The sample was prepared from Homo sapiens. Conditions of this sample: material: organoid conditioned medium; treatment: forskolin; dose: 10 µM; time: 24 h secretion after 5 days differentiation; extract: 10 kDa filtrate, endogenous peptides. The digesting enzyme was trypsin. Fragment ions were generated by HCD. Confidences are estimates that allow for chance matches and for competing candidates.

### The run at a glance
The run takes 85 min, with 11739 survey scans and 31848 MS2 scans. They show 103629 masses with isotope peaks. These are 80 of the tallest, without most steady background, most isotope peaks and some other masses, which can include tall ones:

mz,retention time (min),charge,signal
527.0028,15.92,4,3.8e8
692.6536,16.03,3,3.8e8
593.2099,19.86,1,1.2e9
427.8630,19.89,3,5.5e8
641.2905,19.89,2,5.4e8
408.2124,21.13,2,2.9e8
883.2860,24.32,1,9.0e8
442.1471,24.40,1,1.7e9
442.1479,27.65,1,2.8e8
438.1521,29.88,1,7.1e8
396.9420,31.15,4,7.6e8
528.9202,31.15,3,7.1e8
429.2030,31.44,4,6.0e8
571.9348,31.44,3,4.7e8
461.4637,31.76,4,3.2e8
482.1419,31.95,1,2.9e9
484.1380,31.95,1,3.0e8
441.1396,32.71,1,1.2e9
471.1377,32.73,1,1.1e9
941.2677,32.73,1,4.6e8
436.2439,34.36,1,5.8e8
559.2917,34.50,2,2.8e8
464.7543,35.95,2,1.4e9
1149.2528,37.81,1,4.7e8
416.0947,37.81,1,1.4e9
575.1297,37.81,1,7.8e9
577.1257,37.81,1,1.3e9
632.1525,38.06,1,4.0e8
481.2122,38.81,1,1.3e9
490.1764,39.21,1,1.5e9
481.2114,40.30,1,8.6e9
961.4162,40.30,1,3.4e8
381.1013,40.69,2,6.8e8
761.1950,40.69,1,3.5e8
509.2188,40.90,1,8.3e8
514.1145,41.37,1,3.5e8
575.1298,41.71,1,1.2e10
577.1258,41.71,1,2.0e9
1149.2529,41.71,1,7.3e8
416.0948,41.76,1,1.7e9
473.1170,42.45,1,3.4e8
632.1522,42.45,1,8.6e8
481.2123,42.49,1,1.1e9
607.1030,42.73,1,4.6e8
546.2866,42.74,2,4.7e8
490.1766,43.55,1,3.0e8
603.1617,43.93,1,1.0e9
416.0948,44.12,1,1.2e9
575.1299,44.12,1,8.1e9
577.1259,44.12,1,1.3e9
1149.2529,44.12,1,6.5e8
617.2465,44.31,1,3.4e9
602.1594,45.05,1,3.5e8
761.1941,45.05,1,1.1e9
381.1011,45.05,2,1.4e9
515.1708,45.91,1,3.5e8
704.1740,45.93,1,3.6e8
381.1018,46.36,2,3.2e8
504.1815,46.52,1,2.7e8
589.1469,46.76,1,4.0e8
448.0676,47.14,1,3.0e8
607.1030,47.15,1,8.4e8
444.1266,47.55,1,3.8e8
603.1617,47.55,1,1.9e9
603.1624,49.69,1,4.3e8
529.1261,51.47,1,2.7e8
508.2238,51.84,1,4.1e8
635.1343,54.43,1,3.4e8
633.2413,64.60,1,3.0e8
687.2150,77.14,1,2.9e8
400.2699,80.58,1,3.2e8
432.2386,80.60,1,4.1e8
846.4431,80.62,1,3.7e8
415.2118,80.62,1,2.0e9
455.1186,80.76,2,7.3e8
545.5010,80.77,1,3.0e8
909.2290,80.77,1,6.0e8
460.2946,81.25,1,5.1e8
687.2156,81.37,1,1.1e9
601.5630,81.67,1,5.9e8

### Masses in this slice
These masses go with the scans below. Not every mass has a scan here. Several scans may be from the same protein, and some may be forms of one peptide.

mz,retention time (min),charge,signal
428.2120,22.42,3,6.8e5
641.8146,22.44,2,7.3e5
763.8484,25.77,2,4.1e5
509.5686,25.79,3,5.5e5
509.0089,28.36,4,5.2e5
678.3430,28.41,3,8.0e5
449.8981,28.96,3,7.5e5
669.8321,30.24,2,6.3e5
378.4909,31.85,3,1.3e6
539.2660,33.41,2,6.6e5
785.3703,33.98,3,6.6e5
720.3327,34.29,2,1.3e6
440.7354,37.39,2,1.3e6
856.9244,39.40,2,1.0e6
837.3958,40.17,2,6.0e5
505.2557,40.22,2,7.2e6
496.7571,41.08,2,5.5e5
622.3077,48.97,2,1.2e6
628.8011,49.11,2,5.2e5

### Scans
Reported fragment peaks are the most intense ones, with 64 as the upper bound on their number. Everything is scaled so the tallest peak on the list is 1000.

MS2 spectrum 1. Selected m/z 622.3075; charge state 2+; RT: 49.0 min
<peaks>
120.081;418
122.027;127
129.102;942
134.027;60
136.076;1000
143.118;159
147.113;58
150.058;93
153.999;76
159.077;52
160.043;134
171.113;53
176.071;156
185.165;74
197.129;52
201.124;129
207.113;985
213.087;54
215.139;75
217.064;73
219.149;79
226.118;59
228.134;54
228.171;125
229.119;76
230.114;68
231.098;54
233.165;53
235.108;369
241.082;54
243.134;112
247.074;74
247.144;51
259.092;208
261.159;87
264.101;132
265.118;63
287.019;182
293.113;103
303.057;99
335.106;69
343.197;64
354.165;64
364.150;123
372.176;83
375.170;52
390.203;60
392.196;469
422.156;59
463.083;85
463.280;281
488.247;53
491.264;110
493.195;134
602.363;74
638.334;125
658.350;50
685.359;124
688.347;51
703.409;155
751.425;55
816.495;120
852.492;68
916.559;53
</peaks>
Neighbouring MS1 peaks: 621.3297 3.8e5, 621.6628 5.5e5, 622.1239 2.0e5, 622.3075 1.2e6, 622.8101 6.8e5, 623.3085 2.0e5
Best hit: AYEEIFVKNM
Chance of being right: 99%
Protein: Tissue factor pathway inhibitor (TFPI, P10646)
Peaks accounted for: y1 = 150.058; y2 = 264.101; y3 = 392.196; y4 = 491.264; y5 = 638.334; b2 = 235.108; b3 = 364.150; b4 = 493.195; y2-NH3 = 247.074; y3-NH3 = 375.170; a2 = 207.113; int. EI-CO = 215.139; int. FV-CO = 219.149; int. VK = 228.171; int. EE-CO = 231.098; int. IF-CO = 233.165; int. EE-H2O = 241.082; int. EI = 243.134; int. FV = 247.144; int. EE = 259.092; int. IF = 261.159; int. YE-CO = 265.118; int. YE = 293.113; int. EEI-H2O = 354.165; int. EEI = 372.176; int. EIF = 390.203; int. YEE = 422.156; Imm-F = 120.081; Imm-Y = 136.076

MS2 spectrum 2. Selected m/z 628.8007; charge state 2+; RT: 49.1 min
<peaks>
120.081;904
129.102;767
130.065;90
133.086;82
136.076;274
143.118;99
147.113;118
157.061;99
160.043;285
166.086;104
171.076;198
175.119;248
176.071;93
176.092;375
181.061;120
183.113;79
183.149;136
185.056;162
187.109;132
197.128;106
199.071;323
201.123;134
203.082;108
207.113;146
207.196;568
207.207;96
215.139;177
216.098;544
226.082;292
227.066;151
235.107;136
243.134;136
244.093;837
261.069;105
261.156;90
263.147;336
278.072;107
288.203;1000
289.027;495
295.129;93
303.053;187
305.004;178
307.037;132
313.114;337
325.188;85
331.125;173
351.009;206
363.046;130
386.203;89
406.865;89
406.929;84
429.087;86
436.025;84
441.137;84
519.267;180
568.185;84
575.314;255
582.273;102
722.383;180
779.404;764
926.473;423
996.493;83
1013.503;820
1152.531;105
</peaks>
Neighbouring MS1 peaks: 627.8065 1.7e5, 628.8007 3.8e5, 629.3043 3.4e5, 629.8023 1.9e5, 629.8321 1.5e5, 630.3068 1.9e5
Best hit: NESFGFTADLR
Chance of being right: 99%
Protein: Elongation factor 2 (EEF2, P13639)
Peaks accounted for: y1 = 175.119; y2 = 288.203; y5 = 575.314; y6 = 722.383; y7 = 779.404; y8 = 926.473; y9 = 1013.503; b2 = 244.093; b3 = 331.125; y3-NH3 = 386.203; b2-H2O = 226.082; b2-NH3 = 227.066; b3-H2O = 313.114; a2 = 216.098; int. SF-CO = 207.113; int. SF = 235.107; Imm-F = 120.081

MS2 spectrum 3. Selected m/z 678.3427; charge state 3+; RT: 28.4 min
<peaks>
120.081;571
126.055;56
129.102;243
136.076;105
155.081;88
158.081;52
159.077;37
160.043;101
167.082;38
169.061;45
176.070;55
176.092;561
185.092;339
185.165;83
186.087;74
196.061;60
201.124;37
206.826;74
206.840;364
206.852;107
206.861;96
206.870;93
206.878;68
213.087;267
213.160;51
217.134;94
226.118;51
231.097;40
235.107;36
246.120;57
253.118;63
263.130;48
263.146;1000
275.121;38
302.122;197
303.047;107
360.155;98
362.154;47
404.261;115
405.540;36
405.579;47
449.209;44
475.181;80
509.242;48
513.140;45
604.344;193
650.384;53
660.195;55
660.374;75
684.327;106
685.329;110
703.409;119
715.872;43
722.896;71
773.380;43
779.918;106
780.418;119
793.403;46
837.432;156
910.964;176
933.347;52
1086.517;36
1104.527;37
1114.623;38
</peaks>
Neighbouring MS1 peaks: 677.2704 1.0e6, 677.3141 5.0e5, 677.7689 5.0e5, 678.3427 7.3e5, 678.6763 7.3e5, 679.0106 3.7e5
Best hit: DPFDNSSRPSQVVAETRK
Chance of being right: 90%
Protein: Elongation factor 2 (EEF2, P13639)
Peaks accounted for: y3 = 404.261; y5 = 604.344; y6 = 703.409; y10 = 1114.623; y13^2 = 722.896; y14^2 = 779.918; y15^2 = 837.432; y16^2 = 910.964; b2 = 213.087; b3 = 360.155; b4 = 475.181; y1-H2O = 129.102; a2 = 185.092; Imm-F = 120.081; y14^2 M+1 = 780.418

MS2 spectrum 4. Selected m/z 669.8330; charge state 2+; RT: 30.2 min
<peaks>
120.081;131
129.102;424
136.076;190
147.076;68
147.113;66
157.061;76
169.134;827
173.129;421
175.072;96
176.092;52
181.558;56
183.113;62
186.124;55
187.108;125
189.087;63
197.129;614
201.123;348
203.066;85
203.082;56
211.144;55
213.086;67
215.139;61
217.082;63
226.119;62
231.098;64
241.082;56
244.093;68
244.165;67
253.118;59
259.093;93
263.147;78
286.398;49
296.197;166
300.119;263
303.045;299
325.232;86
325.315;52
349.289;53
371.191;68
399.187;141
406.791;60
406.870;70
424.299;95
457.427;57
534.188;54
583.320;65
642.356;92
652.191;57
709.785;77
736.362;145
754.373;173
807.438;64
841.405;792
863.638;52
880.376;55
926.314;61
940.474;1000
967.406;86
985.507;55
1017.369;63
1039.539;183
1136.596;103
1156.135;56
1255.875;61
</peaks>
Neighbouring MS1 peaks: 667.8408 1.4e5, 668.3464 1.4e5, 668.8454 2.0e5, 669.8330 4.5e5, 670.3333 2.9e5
Best hit: SDPVVSYRETVS
Chance of being right: 90%
Protein: Elongation factor 2 (EEF2, P13639)
Peaks accounted for: y6 = 754.373; y7 = 841.405; y8 = 940.474; y9 = 1039.539; y10 = 1136.596; b2 = 203.066; b3 = 300.119; b4 = 399.187; y2-H2O = 187.108; y6-H2O = 736.362; a2 = 175.072; a4 = 371.191; int. PVV = 296.197; Imm-Y = 136.076

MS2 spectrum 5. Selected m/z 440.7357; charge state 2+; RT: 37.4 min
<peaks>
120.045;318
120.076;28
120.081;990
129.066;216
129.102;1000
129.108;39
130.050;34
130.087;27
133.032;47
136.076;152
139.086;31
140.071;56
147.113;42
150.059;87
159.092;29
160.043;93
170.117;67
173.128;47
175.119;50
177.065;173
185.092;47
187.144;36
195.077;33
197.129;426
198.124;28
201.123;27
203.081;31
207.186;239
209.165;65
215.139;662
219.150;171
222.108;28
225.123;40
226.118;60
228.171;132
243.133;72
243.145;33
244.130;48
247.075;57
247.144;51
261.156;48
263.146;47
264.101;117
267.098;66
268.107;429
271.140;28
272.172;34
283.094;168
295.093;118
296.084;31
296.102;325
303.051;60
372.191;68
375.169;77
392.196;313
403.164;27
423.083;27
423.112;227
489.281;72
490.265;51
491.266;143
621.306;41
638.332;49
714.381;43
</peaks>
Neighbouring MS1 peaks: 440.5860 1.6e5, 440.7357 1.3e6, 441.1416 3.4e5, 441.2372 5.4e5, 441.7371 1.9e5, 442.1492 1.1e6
Compared with scan 1, the neutral mass is about 363.14 Da lighter. Shared peaks include scan 1's y1, y2, y3, y4 and y5.
Best hit: EIFVKNM
Chance of being right: 99%
Protein: Tissue factor pathway inhibitor (TFPI, P10646)
Peaks accounted for: y1 = 150.059; y2 = 264.101; y3 = 392.196; y4 = 491.266; y5 = 638.332; b2 = 243.133; y2-NH3 = 247.075; y3-NH3 = 375.169; y5-NH3 = 621.306; b2-H2O = 225.123; b3-H2O = 372.191; b6-NH3 = 714.381; a2 = 215.139; int. FVKN = 489.281; Imm-F = 120.081

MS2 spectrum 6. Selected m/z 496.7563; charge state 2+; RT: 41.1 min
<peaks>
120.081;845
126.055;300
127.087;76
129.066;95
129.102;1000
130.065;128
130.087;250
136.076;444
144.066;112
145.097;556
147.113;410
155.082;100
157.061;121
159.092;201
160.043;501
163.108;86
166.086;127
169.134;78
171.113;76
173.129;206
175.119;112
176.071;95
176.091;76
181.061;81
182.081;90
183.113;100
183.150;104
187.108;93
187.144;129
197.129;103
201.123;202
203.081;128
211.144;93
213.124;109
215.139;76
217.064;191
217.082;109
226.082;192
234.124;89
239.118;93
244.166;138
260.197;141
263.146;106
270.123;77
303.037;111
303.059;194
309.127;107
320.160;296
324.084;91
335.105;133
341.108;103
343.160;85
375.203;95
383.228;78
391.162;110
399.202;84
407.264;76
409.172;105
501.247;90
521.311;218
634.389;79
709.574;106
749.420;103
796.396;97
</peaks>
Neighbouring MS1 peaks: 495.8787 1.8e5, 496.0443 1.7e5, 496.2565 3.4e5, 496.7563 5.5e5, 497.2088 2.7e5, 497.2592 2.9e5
Best hit: ENDLNFIK
Chance of being right: 99%
Protein: Elongation factor 2 (EEF2, P13639)
Peaks accounted for: y1 = 147.113; y2 = 260.197; y3 = 407.264; y4 = 521.311; y5 = 634.389; y6 = 749.420; y1-H2O = 129.102; y1-NH3 = 130.087; b2-H2O = 226.082; b3-H2O = 341.108; int. NDL = 343.160; int. LNF = 375.203; Imm-F = 120.081

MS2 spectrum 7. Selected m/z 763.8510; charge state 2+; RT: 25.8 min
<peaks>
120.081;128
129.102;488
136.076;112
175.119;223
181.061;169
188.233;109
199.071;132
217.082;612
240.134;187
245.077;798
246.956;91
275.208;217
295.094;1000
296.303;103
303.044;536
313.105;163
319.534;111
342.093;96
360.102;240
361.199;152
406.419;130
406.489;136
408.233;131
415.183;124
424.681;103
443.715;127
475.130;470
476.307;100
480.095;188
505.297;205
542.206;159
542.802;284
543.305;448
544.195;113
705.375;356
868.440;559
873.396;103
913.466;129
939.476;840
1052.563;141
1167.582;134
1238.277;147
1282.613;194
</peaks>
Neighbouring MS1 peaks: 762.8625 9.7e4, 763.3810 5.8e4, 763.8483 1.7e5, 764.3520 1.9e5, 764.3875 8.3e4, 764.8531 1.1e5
Best hit: DEDDLAYAETEKK
Chance of being right: 99%
Protein: Cytoplasmic dynein 1 heavy chain 1 (DYNC1H1, Q14204)
Peaks accounted for: y2 = 275.208; y4 = 505.297; y6 = 705.375; y7 = 868.440; y8 = 939.476; y9 = 1052.563; y10 = 1167.582; y11 = 1282.613; b2 = 245.077; b3 = 360.102; b4 = 475.130; y1-H2O = 129.102; b3-H2O = 342.093; a2 = 217.082; int. DDLA = 415.183; Imm-Y = 136.076

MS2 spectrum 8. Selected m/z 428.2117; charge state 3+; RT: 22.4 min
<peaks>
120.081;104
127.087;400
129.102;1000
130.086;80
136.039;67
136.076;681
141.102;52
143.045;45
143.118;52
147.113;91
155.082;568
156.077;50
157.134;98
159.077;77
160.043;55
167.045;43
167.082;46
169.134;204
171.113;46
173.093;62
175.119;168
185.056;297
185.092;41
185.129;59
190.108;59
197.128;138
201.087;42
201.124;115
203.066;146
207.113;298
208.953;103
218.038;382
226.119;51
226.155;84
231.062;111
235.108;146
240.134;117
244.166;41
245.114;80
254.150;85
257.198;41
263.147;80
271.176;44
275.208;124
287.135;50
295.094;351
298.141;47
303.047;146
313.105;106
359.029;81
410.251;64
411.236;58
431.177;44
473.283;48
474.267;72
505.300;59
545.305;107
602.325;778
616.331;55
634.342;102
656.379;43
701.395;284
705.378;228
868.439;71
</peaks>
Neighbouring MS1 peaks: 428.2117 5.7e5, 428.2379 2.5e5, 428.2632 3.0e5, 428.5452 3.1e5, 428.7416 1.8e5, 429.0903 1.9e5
Against scan 7, the neutral mass is about 244.07 Da lighter. Shared peaks include that scan's y2, y4, y6 and y7. Moved by the same mass: that scan's b4 to 231.062 (b2 here).
Best hit: DDLAYAETEKK
Chance of being right: 98%
Protein: Cytoplasmic dynein 1 heavy chain 1 (DYNC1H1, Q14204)
Peaks accounted for: y1 = 147.113; y2 = 275.208; y4 = 505.300; y5 = 634.342; y6 = 705.378; y7 = 868.439; b2 = 231.062; y1-H2O = 129.102; y1-NH3 = 130.086; y2-H2O = 257.198; y5-H2O = 616.331; a2 = 203.066; Imm-Y = 136.076

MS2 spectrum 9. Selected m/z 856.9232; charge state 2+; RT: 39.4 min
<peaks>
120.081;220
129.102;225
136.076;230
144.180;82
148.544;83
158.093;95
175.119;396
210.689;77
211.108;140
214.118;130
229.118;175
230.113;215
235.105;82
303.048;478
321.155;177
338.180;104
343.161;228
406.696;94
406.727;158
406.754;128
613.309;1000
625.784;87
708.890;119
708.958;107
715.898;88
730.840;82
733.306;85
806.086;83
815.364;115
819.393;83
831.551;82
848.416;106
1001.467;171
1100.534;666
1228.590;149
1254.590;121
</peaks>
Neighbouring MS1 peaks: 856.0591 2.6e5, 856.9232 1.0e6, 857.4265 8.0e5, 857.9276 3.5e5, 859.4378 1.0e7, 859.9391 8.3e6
Best hit: (+42.01)-SVNVNRSVSDQFYR
Chance of being right: 98%
Protein: Eukaryotic translation initiation factor 5 (EIF5, P55010)
Peaks accounted for: y1 = 175.119; y2 = 338.180; y4 = 613.309; y6 = 815.364; y8 = 1001.467; b2 = 229.118; b3 = 343.161; b10 = 1100.534; b11 = 1228.590; y1-NH3 = 158.093; y2-NH3 = 321.155; y10-NH3 = 1254.590; b2-H2O = 211.108; int. VN = 214.118; Imm-F = 120.081; Imm-Y = 136.076

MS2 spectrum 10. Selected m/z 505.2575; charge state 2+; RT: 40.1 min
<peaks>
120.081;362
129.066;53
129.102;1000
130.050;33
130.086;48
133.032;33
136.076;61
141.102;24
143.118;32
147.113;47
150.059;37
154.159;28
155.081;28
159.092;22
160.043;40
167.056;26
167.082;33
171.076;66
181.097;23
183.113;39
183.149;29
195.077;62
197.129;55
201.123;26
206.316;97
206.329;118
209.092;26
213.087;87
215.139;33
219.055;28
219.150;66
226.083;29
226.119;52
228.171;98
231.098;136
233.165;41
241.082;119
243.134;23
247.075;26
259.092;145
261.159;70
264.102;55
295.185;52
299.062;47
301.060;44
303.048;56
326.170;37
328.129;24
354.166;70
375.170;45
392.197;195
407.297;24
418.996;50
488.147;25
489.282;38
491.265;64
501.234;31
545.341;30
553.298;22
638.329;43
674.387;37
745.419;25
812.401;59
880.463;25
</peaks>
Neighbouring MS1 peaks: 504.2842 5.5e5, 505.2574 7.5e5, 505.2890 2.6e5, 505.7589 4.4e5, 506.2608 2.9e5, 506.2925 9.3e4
Relative to scan 5, the neutral mass is about 129.04 Da heavier. The peaks in common include scan 5's y1, y2, y3, y4 and y5.
Best hit: EEIFVKNM
Chance of being right: 99%
Protein: Tissue factor pathway inhibitor (TFPI, P10646)
Peaks accounted for: y1 = 150.059; y2 = 264.102; y3 = 392.197; y4 = 491.265; y5 = 638.329; y7 = 880.463; b2 = 259.092; y2-NH3 = 247.075; y3-NH3 = 375.170; b2-H2O = 241.082; b3-H2O = 354.166; b4-H2O = 501.234; a2 = 231.098; int. FVKN = 489.282; Imm-F = 120.081

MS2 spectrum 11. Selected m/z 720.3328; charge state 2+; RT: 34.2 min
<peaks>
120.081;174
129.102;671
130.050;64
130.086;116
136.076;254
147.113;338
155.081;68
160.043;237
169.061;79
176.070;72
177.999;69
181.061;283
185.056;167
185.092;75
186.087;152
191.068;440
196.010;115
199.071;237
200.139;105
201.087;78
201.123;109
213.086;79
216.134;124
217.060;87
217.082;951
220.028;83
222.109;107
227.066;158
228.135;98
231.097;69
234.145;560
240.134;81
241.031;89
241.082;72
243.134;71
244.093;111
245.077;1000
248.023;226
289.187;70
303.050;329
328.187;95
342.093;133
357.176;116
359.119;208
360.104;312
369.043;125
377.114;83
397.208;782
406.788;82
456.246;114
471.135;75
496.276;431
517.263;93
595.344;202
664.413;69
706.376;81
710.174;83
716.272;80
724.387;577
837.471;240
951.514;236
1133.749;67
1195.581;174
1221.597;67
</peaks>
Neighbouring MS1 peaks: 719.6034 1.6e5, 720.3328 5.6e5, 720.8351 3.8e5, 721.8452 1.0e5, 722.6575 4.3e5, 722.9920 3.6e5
Best hit: DEDENIEVVYSK
Chance of being right: 99%
Protein: Eukaryotic translation initiation factor 5 (EIF5, P55010)
Peaks accounted for: y1 = 147.113; y2 = 234.145; y3 = 397.208; y4 = 496.276; y5 = 595.344; y6 = 724.387; y7 = 837.471; y8 = 951.514; y10 = 1195.581; b2 = 245.077; b3 = 360.104; b6 = 716.272; y1-H2O = 129.102; y1-NH3 = 130.086; y2-H2O = 216.134; y6-H2O = 706.376; b2-H2O = 227.066; b3-H2O = 342.093; b4-H2O = 471.135; a2 = 217.082; int. NI-CO = 200.139; int. NI = 228.135; int. IE = 243.134; int. EN = 244.093; int. EVV = 328.187; int. ENI = 357.176; int. DEN = 359.119; int. NIEV = 456.246; Imm-Y = 136.076

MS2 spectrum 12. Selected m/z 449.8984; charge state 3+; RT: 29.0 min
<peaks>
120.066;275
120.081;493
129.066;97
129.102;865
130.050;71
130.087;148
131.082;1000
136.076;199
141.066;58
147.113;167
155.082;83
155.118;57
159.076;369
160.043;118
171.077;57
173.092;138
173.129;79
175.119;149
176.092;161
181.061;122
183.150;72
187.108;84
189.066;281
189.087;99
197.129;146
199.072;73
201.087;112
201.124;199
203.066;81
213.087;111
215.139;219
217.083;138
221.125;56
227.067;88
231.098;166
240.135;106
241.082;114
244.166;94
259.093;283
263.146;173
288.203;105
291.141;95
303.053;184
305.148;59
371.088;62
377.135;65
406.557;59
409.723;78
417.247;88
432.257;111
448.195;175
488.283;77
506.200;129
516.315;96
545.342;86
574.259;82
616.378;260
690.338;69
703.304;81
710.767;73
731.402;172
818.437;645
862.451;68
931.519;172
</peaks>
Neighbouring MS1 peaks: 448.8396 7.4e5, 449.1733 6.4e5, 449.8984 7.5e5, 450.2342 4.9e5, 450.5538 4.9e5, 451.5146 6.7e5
Best hit: SAEEISDAIREK
Chance of being right: 99%
Protein: Cytoplasmic dynein 1 heavy chain 1 (DYNC1H1, Q14204)
Peaks accounted for: y1 = 147.113; y3 = 432.257; y4 = 545.342; y5 = 616.378; y6 = 731.402; y7 = 818.437; y7^2 = 409.723; y8 = 931.519; b2 = 159.076; y1-H2O = 129.102; y1-NH3 = 130.087; b2-H2O = 141.066; a2 = 131.082

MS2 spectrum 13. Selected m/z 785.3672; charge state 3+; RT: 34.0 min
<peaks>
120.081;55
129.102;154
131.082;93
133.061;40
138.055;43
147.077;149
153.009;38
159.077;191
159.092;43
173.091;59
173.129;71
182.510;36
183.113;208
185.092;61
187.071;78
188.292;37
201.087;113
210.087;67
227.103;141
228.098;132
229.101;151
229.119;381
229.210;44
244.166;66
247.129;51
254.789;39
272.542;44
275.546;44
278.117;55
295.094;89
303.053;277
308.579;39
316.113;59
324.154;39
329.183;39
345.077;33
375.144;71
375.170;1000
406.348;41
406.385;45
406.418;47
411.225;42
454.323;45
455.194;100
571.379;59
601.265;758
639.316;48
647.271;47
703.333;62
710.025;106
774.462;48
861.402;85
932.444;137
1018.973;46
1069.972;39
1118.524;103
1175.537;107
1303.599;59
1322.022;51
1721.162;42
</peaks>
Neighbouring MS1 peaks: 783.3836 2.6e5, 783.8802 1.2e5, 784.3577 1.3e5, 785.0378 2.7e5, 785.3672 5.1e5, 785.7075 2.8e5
Best hit: ASSATERTQWGQKSDSSLDAEV at M+1
Chance of being right: 80%
Next best: ASSATERTQWGQ(+0.98)KSDSSLDAEV - 10%
Protein: Ladinin-1 (LAD1, O00515)
Peaks accounted for (first sequence): y2 = 247.129; y18^2 = 1018.973; b2 = 159.077; b7 = 703.333; b9 = 932.444; b10 = 1118.524; b11 = 1175.537; b12 = 1303.599; y2-H2O = 229.119; b3-H2O = 228.098; a2 = 131.082; int. DAE = 316.113; Imm-W = 159.092

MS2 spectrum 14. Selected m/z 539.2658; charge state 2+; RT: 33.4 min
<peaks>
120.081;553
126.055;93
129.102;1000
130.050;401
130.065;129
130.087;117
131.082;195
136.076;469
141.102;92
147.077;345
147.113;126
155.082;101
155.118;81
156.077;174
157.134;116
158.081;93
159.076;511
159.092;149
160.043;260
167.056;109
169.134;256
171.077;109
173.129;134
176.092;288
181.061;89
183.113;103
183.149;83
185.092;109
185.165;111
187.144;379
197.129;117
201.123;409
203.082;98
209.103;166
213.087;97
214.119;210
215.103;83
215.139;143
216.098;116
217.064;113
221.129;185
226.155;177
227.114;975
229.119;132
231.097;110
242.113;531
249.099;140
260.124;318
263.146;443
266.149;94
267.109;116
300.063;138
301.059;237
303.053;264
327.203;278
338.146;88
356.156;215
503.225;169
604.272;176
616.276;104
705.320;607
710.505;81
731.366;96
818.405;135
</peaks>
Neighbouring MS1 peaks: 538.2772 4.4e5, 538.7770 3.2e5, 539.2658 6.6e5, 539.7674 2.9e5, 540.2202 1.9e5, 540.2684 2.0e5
Best hit: TGTITTFEHA
Chance of being right: 99%
Protein: Elongation factor 2 (EEF2, P13639)
Peaks accounted for: y2 = 227.114; y3 = 356.156; y4 = 503.225; y5 = 604.272; y6 = 705.320; y7 = 818.405; b2 = 159.076; b3 = 260.124; y2-H2O = 209.103; y3-H2O = 338.146; b3-H2O = 242.113; a2 = 131.082; Imm-F = 120.081

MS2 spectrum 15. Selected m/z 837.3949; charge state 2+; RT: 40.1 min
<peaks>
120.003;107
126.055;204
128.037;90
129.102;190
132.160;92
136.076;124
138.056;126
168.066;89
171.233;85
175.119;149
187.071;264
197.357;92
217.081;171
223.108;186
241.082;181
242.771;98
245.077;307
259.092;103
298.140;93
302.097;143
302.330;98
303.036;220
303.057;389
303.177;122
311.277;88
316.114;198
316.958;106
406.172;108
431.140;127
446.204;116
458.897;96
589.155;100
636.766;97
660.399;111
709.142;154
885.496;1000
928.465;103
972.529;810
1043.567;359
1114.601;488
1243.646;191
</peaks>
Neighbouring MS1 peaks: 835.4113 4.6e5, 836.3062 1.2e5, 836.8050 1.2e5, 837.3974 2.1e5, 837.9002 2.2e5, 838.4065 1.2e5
Best hit: DEGEEAASPMLQIQR
Chance of being right: 99%
Protein: Cytoplasmic dynein 1 heavy chain 1 (DYNC1H1, Q14204)
Peaks accounted for: y1 = 175.119; y2 = 303.177; y7 = 885.496; y8 = 972.529; y9 = 1043.567; y10 = 1114.601; y11 = 1243.646; b2 = 245.077; b3 = 302.097; b4 = 431.140; a2 = 217.081; int. EG = 187.071; int. EE-H2O = 241.082; int. EE = 259.092; int. EGE = 316.114

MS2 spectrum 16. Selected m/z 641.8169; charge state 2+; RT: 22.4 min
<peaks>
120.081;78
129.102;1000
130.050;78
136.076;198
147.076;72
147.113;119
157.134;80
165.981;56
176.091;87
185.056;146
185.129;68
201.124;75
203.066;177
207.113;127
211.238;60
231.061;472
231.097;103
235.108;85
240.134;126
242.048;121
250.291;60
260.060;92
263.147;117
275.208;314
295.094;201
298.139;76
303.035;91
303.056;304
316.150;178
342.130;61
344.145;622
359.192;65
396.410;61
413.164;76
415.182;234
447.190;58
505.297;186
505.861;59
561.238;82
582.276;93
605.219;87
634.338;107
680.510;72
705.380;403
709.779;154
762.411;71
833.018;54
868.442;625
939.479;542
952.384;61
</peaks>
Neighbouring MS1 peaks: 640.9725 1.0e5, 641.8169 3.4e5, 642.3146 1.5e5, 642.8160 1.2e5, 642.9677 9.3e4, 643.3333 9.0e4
The same neutral mass as scan 8, at another charge and at about the same time. Shared peaks include that scan's b2, y1, y2, y4, y5, y6 and y7.
Best hit: DDLAYAETEKK
Chance of being right: 99%
Protein: Cytoplasmic dynein 1 heavy chain 1 (DYNC1H1, Q14204)
Peaks accounted for: y1 = 147.113; y2 = 275.208; y4 = 505.297; y5 = 634.338; y6 = 705.380; y7 = 868.442; y8 = 939.479; b2 = 231.061; b3 = 344.145; b4 = 415.182; y1-H2O = 129.102; a2 = 203.066; a3 = 316.150; int. LA-CO = 157.134; int. LA = 185.129; int. AY-CO = 207.113; int. ET = 231.097; int. AY = 235.108; int. TEK = 359.192; Imm-Y = 136.076

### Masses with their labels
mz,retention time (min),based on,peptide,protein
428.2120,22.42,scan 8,DDLAYAETEKK,DYNC1H1
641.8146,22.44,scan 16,DDLAYAETEKK,DYNC1H1
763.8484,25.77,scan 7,DEDDLAYAETEKK,DYNC1H1
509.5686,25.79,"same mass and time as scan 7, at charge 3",DEDDLAYAETEKK,DYNC1H1
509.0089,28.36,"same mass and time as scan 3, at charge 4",DPFDNSSRPSQVVAETRK,EEF2
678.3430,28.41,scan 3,DPFDNSSRPSQVVAETRK,EEF2
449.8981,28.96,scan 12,SAEEISDAIREK,DYNC1H1
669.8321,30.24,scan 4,SDPVVSYRETVS,EEF2
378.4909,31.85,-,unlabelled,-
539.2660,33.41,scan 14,TGTITTFEHA,EEF2
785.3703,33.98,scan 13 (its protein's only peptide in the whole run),ASSATERTQWGQKSDSSLDAEV at M+1 (uncertain),LAD1 (rests on one peptide)
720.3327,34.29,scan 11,DEDENIEVVYSK,EIF5
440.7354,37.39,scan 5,EIFVKNM,TFPI
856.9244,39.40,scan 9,(+42.01)-SVNVNRSVSDQFYR,EIF5
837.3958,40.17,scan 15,DEGEEAASPMLQIQR,DYNC1H1
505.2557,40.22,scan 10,EEIFVKNM,TFPI
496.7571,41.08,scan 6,ENDLNFIK,EEF2
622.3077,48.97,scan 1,AYEEIFVKNM,TFPI
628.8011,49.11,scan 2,NESFGFTADLR,EEF2

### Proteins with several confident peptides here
- Scans 1, 5 and 10: 3 peptides of Tissue factor pathway inhibitor (TFPI, P10646). These scans cover residues 295-304 of its 304 residues.
- Scans 2, 3, 4, 6 and 14: 5 peptides of Elongation factor 2 (EEF2, P13639). These scans cover residues 83-90, 482-491, 573-584, 791-801 and 823-840 of its 858 residues.
- Scans 7, 8, 12, 15 and 16: 4 peptides of Cytoplasmic dynein 1 heavy chain 1 (DYNC1H1, Q14204). These scans cover residues 2403-2417, 3355-3366 and 4351-4363 of its 4646 residues.
- Scans 9 and 11: 2 peptides of Eukaryotic translation initiation factor 5 (EIF5, P55010). These scans cover residues 2-15 and 396-407 of its 431 residues.